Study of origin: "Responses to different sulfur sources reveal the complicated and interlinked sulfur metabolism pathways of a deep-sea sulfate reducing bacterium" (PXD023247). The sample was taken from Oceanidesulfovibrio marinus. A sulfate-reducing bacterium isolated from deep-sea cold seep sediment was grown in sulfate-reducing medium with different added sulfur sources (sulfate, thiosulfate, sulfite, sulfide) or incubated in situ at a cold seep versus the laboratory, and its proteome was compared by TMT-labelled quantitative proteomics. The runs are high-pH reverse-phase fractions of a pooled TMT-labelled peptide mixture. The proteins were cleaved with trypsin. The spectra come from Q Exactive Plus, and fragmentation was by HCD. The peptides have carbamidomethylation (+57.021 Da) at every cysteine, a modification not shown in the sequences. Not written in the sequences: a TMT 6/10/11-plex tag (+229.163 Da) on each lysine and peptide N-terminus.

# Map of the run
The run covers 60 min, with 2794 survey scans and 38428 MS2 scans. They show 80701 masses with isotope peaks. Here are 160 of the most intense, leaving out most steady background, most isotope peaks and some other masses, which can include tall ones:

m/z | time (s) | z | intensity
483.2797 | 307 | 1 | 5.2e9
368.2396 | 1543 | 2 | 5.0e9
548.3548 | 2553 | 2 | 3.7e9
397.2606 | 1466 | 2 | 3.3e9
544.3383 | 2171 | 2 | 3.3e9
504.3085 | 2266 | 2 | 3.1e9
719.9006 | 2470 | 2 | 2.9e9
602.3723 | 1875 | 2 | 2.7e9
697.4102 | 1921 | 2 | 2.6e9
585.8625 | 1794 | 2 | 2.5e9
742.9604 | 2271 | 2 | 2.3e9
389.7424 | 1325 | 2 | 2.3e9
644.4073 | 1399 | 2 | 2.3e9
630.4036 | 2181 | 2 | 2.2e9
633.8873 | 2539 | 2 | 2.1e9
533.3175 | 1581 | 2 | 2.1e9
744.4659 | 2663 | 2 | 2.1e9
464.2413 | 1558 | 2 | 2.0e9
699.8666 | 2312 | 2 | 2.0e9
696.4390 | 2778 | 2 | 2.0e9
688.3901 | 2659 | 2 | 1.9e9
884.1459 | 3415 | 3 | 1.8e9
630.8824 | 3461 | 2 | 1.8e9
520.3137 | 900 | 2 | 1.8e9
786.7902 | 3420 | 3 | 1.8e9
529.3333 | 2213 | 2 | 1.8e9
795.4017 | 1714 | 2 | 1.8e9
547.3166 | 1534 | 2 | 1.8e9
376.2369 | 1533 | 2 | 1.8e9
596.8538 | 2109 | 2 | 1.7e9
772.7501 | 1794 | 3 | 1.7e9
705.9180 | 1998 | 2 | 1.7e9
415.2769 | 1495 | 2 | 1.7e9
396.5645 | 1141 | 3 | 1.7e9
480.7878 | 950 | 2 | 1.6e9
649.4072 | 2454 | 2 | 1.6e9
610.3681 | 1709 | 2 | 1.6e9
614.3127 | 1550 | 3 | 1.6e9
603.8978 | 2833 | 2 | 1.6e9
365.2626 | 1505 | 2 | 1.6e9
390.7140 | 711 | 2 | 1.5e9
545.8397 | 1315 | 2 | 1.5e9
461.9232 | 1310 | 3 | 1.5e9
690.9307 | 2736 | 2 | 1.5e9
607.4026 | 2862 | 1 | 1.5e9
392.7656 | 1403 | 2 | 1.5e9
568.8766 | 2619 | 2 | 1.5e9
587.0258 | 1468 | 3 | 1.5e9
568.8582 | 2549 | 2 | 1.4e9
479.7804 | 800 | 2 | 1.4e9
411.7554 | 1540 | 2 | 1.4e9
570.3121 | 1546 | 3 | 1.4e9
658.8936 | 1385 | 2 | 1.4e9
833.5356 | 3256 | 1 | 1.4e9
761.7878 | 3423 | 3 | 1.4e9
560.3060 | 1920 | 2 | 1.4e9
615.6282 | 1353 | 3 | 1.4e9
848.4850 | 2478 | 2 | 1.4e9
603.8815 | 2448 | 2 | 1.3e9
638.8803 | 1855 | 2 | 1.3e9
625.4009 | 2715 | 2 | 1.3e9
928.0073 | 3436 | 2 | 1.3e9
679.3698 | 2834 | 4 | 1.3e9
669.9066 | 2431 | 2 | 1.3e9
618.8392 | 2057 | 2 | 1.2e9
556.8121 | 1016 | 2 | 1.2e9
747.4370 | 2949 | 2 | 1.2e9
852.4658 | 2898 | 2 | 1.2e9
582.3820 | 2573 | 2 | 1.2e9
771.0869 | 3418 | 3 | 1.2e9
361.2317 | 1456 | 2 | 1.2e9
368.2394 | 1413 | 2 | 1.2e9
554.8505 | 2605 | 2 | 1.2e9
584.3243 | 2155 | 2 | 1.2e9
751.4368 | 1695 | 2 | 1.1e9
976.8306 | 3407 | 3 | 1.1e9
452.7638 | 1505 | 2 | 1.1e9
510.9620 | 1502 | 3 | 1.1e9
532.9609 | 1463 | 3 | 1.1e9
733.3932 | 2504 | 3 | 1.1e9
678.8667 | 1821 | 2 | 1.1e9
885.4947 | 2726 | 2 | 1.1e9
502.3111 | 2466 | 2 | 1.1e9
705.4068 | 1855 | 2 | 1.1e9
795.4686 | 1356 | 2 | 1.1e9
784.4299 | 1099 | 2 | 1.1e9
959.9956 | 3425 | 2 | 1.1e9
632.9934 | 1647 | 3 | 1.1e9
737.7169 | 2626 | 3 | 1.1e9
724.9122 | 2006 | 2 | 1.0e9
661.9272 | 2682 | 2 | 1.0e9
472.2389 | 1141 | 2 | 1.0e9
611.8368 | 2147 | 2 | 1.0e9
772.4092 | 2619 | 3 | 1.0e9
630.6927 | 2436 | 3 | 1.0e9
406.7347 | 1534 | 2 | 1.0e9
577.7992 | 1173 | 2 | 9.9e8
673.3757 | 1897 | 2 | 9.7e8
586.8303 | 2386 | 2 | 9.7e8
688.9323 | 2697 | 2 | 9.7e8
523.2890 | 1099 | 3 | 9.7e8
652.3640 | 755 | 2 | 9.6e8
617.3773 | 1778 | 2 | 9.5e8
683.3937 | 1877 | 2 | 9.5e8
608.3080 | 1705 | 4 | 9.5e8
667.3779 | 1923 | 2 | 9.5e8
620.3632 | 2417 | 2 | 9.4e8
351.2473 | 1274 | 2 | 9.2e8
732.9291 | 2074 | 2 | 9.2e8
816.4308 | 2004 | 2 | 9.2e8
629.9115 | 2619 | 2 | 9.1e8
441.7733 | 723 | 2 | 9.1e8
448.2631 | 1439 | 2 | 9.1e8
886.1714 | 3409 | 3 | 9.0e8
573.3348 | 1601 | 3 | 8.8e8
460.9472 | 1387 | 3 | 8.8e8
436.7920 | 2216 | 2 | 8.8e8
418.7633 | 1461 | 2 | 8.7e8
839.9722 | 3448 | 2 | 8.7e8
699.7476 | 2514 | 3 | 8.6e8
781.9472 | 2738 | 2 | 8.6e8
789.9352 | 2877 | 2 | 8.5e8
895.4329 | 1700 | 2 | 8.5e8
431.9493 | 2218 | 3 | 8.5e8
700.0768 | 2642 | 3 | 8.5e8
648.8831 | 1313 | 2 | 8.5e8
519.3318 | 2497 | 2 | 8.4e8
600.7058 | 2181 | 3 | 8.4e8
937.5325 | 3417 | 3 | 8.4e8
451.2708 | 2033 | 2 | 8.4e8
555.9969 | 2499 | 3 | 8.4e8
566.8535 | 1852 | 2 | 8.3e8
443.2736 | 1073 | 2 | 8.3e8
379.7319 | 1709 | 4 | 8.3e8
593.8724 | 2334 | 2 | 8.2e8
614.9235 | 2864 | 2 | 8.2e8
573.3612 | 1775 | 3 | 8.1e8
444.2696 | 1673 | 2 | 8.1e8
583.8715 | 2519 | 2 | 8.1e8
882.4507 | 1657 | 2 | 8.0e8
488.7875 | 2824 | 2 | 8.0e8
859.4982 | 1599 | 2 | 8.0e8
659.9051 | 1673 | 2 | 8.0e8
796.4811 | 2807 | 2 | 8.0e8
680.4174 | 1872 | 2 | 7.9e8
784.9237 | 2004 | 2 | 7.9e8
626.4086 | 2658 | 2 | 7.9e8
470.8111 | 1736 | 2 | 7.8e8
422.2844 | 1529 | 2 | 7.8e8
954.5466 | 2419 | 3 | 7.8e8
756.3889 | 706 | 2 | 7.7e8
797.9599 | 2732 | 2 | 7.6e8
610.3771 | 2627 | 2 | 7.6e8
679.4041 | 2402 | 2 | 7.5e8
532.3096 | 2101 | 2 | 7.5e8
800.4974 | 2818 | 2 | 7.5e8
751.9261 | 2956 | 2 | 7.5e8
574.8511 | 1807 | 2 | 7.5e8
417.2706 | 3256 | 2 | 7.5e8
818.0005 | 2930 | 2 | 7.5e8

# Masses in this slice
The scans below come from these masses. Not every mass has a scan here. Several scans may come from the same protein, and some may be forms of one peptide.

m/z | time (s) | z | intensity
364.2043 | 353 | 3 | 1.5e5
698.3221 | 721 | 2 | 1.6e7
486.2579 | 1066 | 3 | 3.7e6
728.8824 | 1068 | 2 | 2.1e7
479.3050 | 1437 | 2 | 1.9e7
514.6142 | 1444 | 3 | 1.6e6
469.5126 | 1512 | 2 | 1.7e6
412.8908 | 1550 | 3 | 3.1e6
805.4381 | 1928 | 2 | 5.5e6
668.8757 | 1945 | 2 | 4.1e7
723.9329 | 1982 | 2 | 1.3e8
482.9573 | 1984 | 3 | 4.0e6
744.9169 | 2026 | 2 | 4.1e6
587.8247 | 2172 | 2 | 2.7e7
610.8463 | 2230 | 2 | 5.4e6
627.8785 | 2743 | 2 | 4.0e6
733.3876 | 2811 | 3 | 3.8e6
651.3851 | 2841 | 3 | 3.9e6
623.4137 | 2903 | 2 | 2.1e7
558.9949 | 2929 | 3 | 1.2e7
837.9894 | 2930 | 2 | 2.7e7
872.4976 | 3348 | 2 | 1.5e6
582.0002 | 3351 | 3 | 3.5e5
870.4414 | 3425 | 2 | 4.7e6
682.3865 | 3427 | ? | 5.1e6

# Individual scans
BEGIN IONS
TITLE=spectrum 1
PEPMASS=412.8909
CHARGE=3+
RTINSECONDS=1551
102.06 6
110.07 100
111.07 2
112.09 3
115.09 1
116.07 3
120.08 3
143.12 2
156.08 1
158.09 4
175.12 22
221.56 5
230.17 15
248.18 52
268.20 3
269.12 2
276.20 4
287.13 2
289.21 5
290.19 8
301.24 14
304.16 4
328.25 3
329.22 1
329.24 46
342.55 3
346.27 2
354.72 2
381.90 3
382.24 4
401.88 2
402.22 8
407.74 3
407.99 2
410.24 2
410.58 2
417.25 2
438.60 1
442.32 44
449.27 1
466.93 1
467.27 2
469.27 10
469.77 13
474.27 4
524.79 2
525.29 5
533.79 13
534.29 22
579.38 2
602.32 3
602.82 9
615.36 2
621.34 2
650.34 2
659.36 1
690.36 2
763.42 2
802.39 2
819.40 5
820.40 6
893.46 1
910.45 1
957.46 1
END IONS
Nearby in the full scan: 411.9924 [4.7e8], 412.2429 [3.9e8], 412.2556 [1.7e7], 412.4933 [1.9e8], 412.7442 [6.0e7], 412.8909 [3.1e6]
Identified fragments: -
Best match: no peptide assigned

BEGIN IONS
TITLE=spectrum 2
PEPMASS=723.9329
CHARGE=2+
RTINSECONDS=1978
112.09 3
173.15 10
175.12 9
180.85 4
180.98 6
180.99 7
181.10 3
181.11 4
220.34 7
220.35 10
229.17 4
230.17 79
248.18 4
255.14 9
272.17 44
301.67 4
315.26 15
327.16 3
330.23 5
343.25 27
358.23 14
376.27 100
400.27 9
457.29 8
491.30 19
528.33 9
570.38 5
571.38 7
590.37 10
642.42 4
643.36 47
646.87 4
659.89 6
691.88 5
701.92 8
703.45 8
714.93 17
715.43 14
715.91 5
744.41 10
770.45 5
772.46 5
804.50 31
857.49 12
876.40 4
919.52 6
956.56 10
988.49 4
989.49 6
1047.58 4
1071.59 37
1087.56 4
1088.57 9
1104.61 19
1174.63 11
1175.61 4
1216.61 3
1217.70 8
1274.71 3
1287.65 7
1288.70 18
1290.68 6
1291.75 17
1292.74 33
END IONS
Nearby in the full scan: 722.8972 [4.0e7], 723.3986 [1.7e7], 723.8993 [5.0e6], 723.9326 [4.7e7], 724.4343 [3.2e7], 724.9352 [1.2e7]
Identified fragments: {"376.27": "y1", "491.30": "y2", "590.37": "y3", "703.45": "y4", "804.50": "y5", "919.52": "y6", "1047.58": "y7", "1104.61": "y8", "343.25": "b1", "400.27": "b2", "528.33": "b3", "643.36": "b4", "744.41": "b5", "857.49": "b6", "956.56": "b7", "1071.59": "b8", "315.26": "a1", "230.17": "intact tag"}
Best match: LGQDTLVDK
ID confidence: confident, 99%
From: Large ribosomal subunit protein bL35 (rpmI, A0A6P1ZNS5)

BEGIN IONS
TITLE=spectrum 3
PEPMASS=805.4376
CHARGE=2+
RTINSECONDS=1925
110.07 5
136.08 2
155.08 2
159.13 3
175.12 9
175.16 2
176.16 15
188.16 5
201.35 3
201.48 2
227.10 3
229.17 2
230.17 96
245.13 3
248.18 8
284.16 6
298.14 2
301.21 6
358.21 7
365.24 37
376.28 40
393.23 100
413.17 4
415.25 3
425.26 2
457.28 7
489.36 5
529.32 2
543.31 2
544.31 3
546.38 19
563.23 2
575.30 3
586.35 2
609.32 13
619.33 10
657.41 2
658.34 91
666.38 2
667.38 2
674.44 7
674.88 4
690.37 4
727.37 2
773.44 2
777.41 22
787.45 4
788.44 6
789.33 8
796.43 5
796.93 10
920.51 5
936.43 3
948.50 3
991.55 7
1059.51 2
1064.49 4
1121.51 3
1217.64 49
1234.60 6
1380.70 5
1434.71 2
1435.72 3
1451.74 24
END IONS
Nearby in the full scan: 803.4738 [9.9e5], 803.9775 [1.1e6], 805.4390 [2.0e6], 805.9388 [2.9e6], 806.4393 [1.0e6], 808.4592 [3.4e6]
Identified fragments: {"376.28": "y1", "489.36": "y2", "546.38": "y3", "674.44": "y4", "920.51": "y6", "991.55": "y7", "1217.64": "y9", "609.32": "y9 2+", "393.23": "b1", "619.33": "b3", "690.37": "b4", "936.43": "b6", "1064.49": "b7", "1121.51": "b8", "1234.60": "b9", "657.41": "y4-NH3", "365.24": "a1", "796.43": "precursor-H2O 2+", "796.93": "precursor-NH3 2+", "227.10": "internal PE", "298.14": "internal PEA", "413.17": "internal PEAD", "136.08": "immonium Y", "230.17": "intact tag"}
Best match: YPEADMQGIK
ID confidence: confident, 99%
From: (Fe-S)-binding protein (E8L03_01010, A0ABX6NBX8)

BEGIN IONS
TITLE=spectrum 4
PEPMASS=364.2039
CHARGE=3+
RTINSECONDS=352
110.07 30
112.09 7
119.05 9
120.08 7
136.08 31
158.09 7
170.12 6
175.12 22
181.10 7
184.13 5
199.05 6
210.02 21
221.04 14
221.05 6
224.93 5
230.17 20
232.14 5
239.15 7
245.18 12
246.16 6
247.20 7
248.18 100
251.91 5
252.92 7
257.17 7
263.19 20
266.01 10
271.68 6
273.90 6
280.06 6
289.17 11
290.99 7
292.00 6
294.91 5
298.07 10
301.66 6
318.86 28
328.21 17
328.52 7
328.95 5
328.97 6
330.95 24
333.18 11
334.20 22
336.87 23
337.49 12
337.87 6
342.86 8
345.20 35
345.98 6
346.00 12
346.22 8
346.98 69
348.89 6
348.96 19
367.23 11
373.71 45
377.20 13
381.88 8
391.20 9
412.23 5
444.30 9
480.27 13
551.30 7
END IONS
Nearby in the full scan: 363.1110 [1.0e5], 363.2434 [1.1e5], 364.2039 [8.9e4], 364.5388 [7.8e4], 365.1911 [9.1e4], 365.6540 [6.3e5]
Identified fragments: -
Best match: none found

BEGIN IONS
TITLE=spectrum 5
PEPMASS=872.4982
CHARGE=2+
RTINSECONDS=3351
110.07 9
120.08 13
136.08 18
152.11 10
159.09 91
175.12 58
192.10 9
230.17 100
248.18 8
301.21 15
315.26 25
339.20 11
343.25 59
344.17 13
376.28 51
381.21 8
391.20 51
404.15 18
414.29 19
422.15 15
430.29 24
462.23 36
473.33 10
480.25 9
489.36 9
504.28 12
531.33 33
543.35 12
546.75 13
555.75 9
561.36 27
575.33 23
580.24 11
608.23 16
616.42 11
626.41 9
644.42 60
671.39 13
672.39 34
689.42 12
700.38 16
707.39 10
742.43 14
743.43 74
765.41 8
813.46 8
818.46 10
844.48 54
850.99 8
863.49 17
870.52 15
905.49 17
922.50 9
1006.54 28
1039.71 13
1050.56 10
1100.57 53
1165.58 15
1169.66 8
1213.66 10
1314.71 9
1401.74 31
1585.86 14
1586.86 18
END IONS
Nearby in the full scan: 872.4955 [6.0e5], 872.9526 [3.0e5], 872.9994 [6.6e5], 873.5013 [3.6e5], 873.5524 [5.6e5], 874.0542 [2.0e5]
Identified fragments: {"175.12": "y1", "575.33": "y4", "1100.57": "y9", "1213.66": "y10", "1314.71": "y11", "1401.74": "y12", "343.25": "b1", "430.29": "b2", "531.33": "b3", "644.42": "b4", "870.52": "b6", "1169.66": "b9", "344.17": "y2-NH3", "626.41": "b4-H2O", "315.26": "a1", "616.42": "a4", "863.49": "precursor-H2O 2+", "159.09": "immonium W", "230.17": "intact tag"}
Best match: LSTLPELGETLWR
ID confidence: confident, 99%
From: Sulfurtransferase-like selenium metabolism protein YedF (yedF, A0ABX6NBY2)

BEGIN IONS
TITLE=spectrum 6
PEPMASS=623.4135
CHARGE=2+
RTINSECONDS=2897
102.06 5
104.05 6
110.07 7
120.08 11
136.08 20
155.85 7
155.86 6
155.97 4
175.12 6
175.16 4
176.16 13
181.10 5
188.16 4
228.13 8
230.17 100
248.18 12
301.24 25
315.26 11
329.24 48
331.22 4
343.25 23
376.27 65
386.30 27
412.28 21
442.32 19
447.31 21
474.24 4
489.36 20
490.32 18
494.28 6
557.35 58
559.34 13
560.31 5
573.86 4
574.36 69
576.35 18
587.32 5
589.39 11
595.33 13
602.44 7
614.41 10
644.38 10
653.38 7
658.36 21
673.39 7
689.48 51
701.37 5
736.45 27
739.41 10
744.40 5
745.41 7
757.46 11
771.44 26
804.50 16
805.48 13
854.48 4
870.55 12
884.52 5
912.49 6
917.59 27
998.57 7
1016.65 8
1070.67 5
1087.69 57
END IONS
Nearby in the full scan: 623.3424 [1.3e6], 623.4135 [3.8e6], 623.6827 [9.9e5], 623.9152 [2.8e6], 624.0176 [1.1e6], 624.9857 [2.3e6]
Identified fragments: {"376.27": "y1", "489.36": "y2", "602.44": "y3", "689.48": "y4", "804.50": "y5", "917.59": "y6", "329.24": "b1", "442.32": "b2", "557.35": "b3", "644.38": "b4", "757.46": "b5", "870.55": "b6", "301.24": "a1", "614.41": "precursor-H2O 2+", "230.17": "intact tag"}
Best match: VLDSLLK
ID confidence: confident, 99%
From: (Fe-S)-binding protein (E8L03_01010, A0ABX6NBX8)

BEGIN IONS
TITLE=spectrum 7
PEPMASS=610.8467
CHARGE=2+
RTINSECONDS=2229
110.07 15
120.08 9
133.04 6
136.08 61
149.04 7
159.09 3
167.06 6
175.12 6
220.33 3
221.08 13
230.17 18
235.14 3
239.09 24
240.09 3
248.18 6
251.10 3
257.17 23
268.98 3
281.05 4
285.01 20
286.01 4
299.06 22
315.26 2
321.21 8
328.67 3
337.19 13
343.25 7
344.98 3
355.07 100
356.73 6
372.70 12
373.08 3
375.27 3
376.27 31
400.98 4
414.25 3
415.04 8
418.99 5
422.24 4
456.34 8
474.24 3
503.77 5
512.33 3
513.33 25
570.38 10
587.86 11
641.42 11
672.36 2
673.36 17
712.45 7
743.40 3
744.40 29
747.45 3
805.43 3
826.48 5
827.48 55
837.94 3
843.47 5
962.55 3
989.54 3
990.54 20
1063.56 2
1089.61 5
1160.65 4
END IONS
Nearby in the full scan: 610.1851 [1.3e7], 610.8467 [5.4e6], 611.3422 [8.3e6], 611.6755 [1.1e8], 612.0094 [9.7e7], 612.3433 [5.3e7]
Identified fragments: {"175.12": "y1", "747.45": "y7", "474.24": "b2", "805.43": "b5", "120.08": "immonium F", "230.17": "intact tag"}
Best match: EDALFLGAR
ID confidence: fairly confident, 90%
From: Tyrosine recombinase XerC (xerC, A0ABX6NFB1)

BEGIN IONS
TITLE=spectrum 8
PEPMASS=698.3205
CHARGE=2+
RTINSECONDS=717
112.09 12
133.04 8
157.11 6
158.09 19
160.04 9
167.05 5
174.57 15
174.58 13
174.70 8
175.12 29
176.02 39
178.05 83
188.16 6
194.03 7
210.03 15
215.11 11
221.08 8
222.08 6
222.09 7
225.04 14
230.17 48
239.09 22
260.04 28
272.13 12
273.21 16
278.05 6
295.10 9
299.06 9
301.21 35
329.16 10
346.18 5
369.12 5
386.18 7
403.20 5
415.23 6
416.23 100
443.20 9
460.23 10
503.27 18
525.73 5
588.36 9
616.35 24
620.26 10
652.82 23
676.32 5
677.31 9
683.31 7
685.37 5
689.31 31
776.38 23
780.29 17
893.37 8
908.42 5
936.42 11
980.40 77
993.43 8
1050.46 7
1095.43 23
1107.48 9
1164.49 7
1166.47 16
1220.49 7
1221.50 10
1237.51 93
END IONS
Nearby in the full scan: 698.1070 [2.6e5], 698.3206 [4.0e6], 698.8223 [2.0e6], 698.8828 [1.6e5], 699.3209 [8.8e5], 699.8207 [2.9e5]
Identified fragments: {"175.12": "y1", "346.18": "y4", "403.20": "y5", "460.23": "y6", "620.26": "y7", "780.29": "y8", "893.37": "y9", "980.40": "y10", "1095.43": "y11", "301.21": "b1", "416.23": "b2", "503.27": "b3", "616.35": "b4", "776.38": "b5", "936.42": "b6", "993.43": "b7", "1050.46": "b8", "1107.48": "b9", "1164.49": "b10", "157.11": "y1-H2O", "158.09": "y1-NH3", "215.11": "y2-NH3", "272.13": "y3-NH3", "329.16": "y4-NH3", "386.18": "y5-NH3", "443.20": "y6-NH3", "273.21": "a1", "588.36": "a4", "908.42": "a6", "689.31": "precursor-H2O 2+", "112.09": "immonium R-NH3", "133.04": "immonium C(cam)", "230.17": "intact tag"}
Best match: ADSLCCGGGGGR
ID confidence: confident, 99%
From: (Fe-S)-binding protein (E8L03_01010, A0ABX6NBX8)

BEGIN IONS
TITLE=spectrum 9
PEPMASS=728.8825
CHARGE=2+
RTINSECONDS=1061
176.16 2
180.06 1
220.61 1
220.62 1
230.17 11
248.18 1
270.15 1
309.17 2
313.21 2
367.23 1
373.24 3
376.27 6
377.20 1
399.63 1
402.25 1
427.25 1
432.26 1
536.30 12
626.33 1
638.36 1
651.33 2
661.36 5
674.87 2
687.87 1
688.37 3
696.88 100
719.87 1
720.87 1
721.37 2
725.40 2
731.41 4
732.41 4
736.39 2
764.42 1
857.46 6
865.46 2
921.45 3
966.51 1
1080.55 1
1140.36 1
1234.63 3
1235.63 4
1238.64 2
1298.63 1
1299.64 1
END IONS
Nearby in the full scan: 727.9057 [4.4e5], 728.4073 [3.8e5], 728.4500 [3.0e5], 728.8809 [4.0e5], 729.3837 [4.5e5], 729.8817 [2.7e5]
Identified fragments: {"376.27": "y1", "536.30": "y2", "651.33": "y3", "764.42": "y4", "865.46": "y5", "966.51": "y6", "1080.55": "y7", "377.20": "b1", "921.45": "b6", "427.25": "b2-CH4SO", "857.46": "b6-CH4SO", "696.88": "precursor-CH4SO 2+", "719.87": "precursor-H2O 2+", "230.17": "intact tag"}
Best match: M[Oxidation]NTTLDCK
ID confidence: fairly confident, 90%
From: Sulfurtransferase-like selenium metabolism protein YedF (yedF, A0ABX6NBY2)

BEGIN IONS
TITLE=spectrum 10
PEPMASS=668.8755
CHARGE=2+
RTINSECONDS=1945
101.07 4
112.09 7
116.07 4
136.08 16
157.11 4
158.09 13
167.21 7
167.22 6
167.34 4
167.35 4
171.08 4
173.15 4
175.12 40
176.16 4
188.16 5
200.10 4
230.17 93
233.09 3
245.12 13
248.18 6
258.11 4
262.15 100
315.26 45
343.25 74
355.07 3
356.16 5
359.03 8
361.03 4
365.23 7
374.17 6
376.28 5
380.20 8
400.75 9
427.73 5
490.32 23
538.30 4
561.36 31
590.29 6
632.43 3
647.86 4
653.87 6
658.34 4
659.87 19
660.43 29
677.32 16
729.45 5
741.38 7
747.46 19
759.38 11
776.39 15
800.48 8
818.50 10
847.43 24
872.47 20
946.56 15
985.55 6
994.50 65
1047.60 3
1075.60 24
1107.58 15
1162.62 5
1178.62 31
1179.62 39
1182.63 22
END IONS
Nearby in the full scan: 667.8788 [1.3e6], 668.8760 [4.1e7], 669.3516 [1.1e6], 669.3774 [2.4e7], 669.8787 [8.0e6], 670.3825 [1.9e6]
Identified fragments: {"175.12": "y1", "262.15": "y2", "590.29": "y5", "677.32": "y6", "776.39": "y7", "847.43": "y8", "994.50": "y9", "343.25": "b1", "490.32": "b2", "561.36": "b3", "660.43": "b4", "747.46": "b5", "818.50": "b6", "946.56": "b7", "1075.60": "b8", "157.11": "y1-H2O", "158.09": "y1-NH3", "245.12": "y2-NH3", "374.17": "y3-NH3", "729.45": "b5-H2O", "800.48": "b6-H2O", "315.26": "a1", "632.43": "a4", "1047.60": "a8", "659.87": "precursor-H2O 2+", "200.10": "internal AQ", "258.11": "internal QE", "101.07": "immonium Q", "112.09": "immonium R-NH3", "230.17": "intact tag"}
Best match: IFAVSAQESR
ID confidence: confident, 99%
From: GTP-binding protein HSR1 (DQK91_11945, A0A6P1ZGG6)

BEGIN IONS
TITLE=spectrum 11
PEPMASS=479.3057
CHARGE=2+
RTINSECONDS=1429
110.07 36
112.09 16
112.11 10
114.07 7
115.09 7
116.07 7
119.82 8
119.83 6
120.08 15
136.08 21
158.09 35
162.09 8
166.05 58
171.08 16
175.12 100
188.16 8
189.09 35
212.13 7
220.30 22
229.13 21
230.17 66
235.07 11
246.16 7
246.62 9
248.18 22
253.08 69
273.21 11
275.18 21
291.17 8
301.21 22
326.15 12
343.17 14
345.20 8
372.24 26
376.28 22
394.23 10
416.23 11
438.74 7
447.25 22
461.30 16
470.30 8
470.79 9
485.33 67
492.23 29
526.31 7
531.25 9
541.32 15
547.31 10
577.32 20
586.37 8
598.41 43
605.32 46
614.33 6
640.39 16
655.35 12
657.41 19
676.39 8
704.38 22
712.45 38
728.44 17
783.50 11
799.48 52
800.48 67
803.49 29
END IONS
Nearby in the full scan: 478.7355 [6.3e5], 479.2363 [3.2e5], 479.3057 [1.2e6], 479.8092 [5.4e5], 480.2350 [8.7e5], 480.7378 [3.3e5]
Identified fragments: {"175.12": "y1", "246.16": "y2", "586.37": "y5", "657.41": "y6", "301.21": "b1", "372.24": "b2", "485.33": "b3", "598.41": "b4", "712.45": "b5", "158.09": "y1-NH3", "229.13": "y2-NH3", "343.17": "y3-NH3", "273.21": "a1", "470.30": "precursor-H2O 2+", "470.79": "precursor-NH3 2+", "112.09": "immonium R-NH3", "230.17": "intact tag"}
Best match: AALLNAR
ID confidence: confident, 99%
From: GAF domain-containing protein (E8L03_07690, A0ABX6NGT8)

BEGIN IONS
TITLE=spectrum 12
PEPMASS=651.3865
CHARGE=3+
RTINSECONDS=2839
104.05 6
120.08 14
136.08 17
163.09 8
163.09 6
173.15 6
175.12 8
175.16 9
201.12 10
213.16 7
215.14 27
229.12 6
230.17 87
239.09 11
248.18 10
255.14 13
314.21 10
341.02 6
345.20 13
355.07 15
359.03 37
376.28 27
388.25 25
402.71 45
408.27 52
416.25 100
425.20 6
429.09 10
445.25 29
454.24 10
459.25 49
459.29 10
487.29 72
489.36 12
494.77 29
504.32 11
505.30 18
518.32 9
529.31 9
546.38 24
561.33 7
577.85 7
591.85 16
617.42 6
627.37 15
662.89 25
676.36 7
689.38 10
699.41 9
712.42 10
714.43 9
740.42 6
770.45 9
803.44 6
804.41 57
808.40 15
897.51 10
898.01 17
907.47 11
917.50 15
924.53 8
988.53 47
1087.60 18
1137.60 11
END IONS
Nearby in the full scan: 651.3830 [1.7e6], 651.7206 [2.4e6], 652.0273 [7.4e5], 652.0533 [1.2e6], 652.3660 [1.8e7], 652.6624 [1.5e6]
Identified fragments: {"175.12": "y1", "529.31": "y5", "699.41": "y7", "770.45": "y8", "1137.60": "y11", "408.27": "b3 2+", "518.32": "b5 2+", "591.85": "b6 2+", "627.37": "b7 2+", "662.89": "b8 2+", "712.42": "b9 2+", "255.14": "y2-NH3", "120.08": "immonium F", "136.08": "immonium Y", "230.17": "intact tag"}
Best match: KLDGYFAAVLGSPR
ID confidence: confident, 99%
From: phosphoglycolate phosphatase (DQK91_00895, A0A6P1ZPN8)

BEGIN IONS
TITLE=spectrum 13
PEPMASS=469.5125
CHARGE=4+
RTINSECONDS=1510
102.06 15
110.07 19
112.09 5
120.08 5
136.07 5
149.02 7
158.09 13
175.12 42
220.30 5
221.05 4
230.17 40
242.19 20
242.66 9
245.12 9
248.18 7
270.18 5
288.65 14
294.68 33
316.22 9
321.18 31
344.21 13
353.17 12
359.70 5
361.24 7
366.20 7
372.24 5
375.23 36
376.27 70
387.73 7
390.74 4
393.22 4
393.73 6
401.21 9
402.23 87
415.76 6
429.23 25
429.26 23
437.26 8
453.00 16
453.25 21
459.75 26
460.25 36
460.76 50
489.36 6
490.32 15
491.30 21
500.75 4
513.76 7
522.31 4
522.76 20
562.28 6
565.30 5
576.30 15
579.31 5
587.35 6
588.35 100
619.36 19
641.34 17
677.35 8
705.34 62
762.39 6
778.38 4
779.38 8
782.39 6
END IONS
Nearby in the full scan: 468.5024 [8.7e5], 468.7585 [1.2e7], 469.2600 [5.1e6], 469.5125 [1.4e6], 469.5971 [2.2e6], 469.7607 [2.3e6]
Identified fragments: -
Best match: unknown

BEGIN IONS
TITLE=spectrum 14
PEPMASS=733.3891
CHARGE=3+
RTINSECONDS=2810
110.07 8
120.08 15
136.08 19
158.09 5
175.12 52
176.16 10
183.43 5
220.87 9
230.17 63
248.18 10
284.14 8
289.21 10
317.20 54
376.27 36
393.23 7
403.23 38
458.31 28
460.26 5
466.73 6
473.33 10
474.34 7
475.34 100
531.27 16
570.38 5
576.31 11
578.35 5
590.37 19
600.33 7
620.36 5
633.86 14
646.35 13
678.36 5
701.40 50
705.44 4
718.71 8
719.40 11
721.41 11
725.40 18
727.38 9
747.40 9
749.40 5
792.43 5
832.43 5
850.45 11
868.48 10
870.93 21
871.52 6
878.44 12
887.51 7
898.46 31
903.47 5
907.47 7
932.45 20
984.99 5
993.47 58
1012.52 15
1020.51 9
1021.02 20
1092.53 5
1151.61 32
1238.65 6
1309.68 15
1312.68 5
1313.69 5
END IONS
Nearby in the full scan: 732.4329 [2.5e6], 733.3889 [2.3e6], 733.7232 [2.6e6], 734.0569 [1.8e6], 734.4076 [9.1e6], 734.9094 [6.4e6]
Identified fragments: {"175.12": "y1", "403.23": "y3", "932.45": "y8", "466.73": "y8 2+", "460.26": "b2", "749.40": "b5", "850.45": "b6", "633.86": "b9 2+", "898.46": "b14 2+", "1012.52": "b16 2+", "158.09": "y1-NH3", "832.43": "b6-H2O", "721.41": "a5", "727.38": "precursor-H2O 3+", "120.08": "immonium F", "136.08": "immonium Y", "230.17": "intact tag"}
Best match: TEAFATLFRPYGPDVER
ID confidence: confident, 99%
From: phosphoglycolate phosphatase (DQK91_00895, A0A6P1ZPN8)

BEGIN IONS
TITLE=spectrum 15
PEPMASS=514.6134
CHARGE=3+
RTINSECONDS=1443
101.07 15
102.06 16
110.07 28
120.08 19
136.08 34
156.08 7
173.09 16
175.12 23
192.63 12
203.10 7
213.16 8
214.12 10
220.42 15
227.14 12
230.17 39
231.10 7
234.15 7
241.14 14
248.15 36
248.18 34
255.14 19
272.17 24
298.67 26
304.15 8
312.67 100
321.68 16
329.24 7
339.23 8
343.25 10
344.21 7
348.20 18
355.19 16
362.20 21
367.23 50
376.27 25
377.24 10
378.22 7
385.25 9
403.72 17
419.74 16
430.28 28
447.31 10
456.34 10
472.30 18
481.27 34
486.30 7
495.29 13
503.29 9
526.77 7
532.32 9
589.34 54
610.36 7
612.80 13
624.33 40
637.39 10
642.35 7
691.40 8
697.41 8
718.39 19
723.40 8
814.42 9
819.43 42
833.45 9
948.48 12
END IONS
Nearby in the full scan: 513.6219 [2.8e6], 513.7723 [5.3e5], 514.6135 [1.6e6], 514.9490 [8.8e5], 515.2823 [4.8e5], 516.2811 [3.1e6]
Identified fragments: {"175.12": "y1", "272.17": "y2", "385.25": "y3", "532.32": "y4", "589.34": "y5", "718.39": "y6", "819.43": "y7", "367.23": "b1", "495.29": "b2", "248.15": "b2 2+", "624.33": "b3", "312.67": "b3 2+", "723.40": "b4", "362.20": "b4 2+", "255.14": "y2-NH3", "304.15": "b3-NH3 2+", "403.72": "b5-H2O 2+", "339.23": "a1", "203.10": "internal TE-CO", "231.10": "internal TE", "101.07": "immonium Q", "102.06": "immonium E", "110.07": "immonium H", "120.08": "immonium F", "230.17": "intact tag"}
Best match: HQEVTEGFIPR
ID confidence: confident, 99%
From: GTP-binding protein HSR1 (DQK91_11945, A0A6P1ZGG6)

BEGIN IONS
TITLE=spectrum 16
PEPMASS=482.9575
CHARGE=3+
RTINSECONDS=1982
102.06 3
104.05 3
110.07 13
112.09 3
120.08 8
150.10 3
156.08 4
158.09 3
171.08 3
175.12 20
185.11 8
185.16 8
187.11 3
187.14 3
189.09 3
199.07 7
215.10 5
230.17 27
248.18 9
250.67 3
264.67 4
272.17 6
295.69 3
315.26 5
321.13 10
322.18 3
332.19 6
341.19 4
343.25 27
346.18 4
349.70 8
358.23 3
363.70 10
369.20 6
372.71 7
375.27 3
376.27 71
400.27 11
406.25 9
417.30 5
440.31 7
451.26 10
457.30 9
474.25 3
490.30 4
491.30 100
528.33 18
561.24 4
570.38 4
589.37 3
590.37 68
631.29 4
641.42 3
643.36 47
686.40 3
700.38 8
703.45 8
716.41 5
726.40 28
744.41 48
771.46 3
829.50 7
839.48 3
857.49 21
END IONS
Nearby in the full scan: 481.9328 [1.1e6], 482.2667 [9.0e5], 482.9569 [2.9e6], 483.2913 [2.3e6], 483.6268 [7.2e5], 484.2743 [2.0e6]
The same neutral mass as scan 2, in a different charge state and at about the same time. The peaks in common include that scan's b3, b4, b5, b6, y1, y2, y3 and y4.
Identified fragments: {"376.27": "y1", "491.30": "y2", "590.37": "y3", "295.69": "y3 2+", "703.45": "y4", "343.25": "b1", "400.27": "b2", "528.33": "b3", "643.36": "b4", "744.41": "b5", "857.49": "b6", "726.40": "b5-H2O", "839.48": "b6-H2O", "315.26": "a1", "716.41": "a5", "829.50": "a6", "187.11": "internal VD-CO", "215.10": "internal VD", "230.17": "intact tag"}
Best match: LGQDTLVDK
ID confidence: confident, 99%
From: Large ribosomal subunit protein bL35 (rpmI, A0A6P1ZNS5)

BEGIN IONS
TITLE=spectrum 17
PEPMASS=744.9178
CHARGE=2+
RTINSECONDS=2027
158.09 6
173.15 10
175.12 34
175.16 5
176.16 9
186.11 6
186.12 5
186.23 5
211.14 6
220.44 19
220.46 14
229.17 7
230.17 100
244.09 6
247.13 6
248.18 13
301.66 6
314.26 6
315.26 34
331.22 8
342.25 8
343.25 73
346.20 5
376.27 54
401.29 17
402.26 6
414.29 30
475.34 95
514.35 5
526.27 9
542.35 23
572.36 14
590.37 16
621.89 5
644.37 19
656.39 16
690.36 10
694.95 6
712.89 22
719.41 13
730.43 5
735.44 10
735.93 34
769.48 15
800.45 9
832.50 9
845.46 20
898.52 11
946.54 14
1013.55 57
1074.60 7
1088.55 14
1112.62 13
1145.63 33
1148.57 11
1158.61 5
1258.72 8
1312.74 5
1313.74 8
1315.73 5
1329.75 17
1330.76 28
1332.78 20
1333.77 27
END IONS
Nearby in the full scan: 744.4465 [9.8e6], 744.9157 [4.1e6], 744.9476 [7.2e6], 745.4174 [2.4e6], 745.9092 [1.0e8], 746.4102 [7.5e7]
Identified fragments: {"175.12": "y1", "401.29": "y3", "644.37": "y5", "1158.61": "y11", "331.22": "b1", "402.26": "b2", "730.43": "b6", "845.46": "b7", "1088.55": "b9", "158.09": "y1-NH3", "230.17": "intact tag"}
Best match: TAGASLDQDLLR
ID confidence: confident, 99%
From: Class II fructose-bisphosphate aldolase family protein (DQK91_18125, A0A6P1ZG87)

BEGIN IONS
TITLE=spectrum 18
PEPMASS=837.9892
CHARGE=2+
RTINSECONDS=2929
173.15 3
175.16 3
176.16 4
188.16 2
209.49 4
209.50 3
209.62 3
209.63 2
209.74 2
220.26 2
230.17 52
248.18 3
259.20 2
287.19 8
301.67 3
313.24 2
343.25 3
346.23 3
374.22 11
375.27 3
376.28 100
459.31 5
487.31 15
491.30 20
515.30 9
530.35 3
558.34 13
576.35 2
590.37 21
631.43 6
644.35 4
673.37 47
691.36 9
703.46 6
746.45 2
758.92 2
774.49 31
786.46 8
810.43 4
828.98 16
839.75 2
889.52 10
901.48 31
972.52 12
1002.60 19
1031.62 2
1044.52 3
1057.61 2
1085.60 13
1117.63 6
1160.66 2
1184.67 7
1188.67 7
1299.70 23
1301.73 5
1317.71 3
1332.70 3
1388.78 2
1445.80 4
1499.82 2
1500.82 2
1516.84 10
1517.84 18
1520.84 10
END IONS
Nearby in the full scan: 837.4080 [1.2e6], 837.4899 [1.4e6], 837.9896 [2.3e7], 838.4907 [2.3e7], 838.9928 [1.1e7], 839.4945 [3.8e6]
Identified fragments: {"376.28": "y1", "491.30": "y2", "590.37": "y3", "703.46": "y4", "774.49": "y5", "889.52": "y6", "1002.60": "y7", "1117.63": "y8", "1188.67": "y9", "1388.78": "y11", "287.19": "b1", "374.22": "b2", "487.31": "b3", "558.34": "b4", "673.37": "b5", "786.46": "b6", "901.48": "b7", "972.52": "b8", "1085.60": "b9", "1184.67": "b10", "1299.70": "b11", "259.20": "a1", "346.23": "a2", "459.31": "a3", "530.35": "a4", "1057.61": "a9", "828.98": "precursor-H2O 2+", "230.17": "intact tag"}
Best match: GSLADLDAIVDK
ID confidence: confident, 99%
From: GTP-binding protein HSR1 (DQK91_11945, A0A6P1ZGG6)

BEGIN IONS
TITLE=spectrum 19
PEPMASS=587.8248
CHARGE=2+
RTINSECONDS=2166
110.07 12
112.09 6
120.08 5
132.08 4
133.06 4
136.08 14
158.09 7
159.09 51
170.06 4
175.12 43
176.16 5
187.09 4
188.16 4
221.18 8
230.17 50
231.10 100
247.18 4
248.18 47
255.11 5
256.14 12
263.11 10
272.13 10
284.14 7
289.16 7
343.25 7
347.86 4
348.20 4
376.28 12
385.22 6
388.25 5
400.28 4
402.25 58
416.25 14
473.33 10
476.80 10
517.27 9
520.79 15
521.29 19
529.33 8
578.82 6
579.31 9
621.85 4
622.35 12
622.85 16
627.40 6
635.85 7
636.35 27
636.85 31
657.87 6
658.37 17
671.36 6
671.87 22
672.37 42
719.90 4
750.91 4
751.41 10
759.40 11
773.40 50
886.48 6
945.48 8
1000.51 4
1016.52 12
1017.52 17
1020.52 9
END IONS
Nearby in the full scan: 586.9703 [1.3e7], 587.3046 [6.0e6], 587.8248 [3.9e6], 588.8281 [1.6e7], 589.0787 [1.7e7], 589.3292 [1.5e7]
Identified fragments: {"175.12": "y1", "289.16": "y2", "402.25": "y3", "517.27": "y4", "759.40": "y6", "416.25": "b1", "529.33": "b2", "658.37": "b3", "773.40": "b4", "886.48": "b5", "158.09": "y1-NH3", "272.13": "y2-NH3", "385.22": "y3-NH3", "388.25": "a1", "578.82": "precursor-H2O 2+", "579.31": "precursor-NH3 2+", "112.09": "immonium R-NH3", "159.09": "immonium W", "230.17": "intact tag"}
Best match: WLEDINR
ID confidence: confident, 99%
From: GTP-binding protein HSR1 (DQK91_11945, A0A6P1ZGG6)

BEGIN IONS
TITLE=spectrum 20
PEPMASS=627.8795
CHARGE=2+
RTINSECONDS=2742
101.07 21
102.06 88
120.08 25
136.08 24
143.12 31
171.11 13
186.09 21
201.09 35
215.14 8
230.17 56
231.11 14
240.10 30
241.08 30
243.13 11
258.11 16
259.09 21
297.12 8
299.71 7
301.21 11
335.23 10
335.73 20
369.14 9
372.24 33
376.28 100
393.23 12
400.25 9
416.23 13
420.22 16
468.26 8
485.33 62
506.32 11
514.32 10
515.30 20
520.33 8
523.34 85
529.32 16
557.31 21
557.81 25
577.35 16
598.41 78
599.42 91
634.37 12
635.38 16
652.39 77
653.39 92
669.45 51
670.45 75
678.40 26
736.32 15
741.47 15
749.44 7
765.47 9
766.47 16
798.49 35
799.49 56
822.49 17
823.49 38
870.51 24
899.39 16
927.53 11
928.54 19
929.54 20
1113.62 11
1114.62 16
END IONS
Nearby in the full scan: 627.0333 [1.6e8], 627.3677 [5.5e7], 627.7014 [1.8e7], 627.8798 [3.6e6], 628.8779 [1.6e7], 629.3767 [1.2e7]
Identified fragments: {"376.28": "y1", "520.33": "y3", "577.35": "b3", "678.40": "b4", "120.08": "immonium F", "230.17": "intact tag"}
Best match: FTVTGSGK
ID confidence: fairly confident, 90%
From: Large ribosomal subunit protein bL35 (rpmI, A0A6P1ZNS5)
Looks chimeric with: AAILAEEQGIEFK, 3+, precursor 626.36. Ions: b2 372.24, b3 485.33, y2 523.34, b4 598.41, y3 652.39, b5 669.45, y4 765.47, b6 798.49, y5 822.49, b7 927.53

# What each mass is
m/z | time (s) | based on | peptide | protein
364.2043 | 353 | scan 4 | unknown | -
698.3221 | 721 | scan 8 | ADSLCCGGGGGR | (Fe-S)-binding protein (A0ABX6NBX8)
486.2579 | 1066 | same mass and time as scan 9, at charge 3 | M[Oxidation]NTTLDCK | yedF
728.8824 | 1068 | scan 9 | M[Oxidation]NTTLDCK | yedF
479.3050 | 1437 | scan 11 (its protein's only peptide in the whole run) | AALLNAR | GAF domain-containing protein (A0ABX6NGT8) (rests on one peptide)
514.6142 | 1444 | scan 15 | HQEVTEGFIPR | GTP-binding protein HSR1 (A0A6P1ZGG6)
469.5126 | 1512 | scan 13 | unknown | -
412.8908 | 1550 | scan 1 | unknown | -
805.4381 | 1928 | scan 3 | YPEADMQGIK | (Fe-S)-binding protein (A0ABX6NBX8)
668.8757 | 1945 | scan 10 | IFAVSAQESR | GTP-binding protein HSR1 (A0A6P1ZGG6)
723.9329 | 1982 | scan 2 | LGQDTLVDK | rpmI
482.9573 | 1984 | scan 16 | LGQDTLVDK | rpmI
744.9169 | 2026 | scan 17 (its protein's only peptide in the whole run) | TAGASLDQDLLR | Class II fructose-bisphosphate aldolase family protein (A0A6P1ZG87) (rests on one peptide)
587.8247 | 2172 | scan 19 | WLEDINR | GTP-binding protein HSR1 (A0A6P1ZGG6)
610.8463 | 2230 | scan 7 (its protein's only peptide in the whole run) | EDALFLGAR | xerC (rests on one peptide)
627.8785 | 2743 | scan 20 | FTVTGSGK | rpmI
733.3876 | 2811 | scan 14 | TEAFATLFRPYGPDVER | phosphoglycolate phosphatase (A0A6P1ZPN8)
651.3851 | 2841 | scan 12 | KLDGYFAAVLGSPR | phosphoglycolate phosphatase (A0A6P1ZPN8)
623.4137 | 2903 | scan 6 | VLDSLLK | (Fe-S)-binding protein (A0ABX6NBX8)
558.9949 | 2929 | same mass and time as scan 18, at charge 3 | GSLADLDAIVDK | GTP-binding protein HSR1 (A0A6P1ZGG6)
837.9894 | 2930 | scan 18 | GSLADLDAIVDK | GTP-binding protein HSR1 (A0A6P1ZGG6)
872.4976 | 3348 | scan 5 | LSTLPELGETLWR | yedF
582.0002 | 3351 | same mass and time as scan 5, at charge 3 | LSTLPELGETLWR | yedF
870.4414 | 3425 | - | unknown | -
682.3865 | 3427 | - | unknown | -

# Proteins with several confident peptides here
- Scans 2, 16 and 20: 2 peptides of Large ribosomal subunit protein bL35 (rpmI, A0A6P1ZNS5). These scans cover residues 14-21 and 44-52 of its 66 residues.
- Scans 3, 6 and 8: 3 peptides of (Fe-S)-binding protein (E8L03_01010, A0ABX6NBX8). These scans cover residues 120-126, 244-253 and 318-329 of its 394 residues.
- Scans 5 and 9: 2 peptides of Sulfurtransferase-like selenium metabolism protein YedF (yedF, A0ABX6NBY2). These scans cover residues 1-8 and 123-135 of its 206 residues.
- Scans 10, 15, 18 and 19: 4 peptides of GTP-binding protein HSR1 (DQK91_11945, A0A6P1ZGG6). These scans cover residues 145-155, 224-233, 307-318 and 361-367 of its 595 residues.
- Scans 12 and 14: 2 peptides of phosphoglycolate phosphatase (DQK91_00895, A0A6P1ZPN8). These scans cover residues 28-44 and 135-148 of its 216 residues.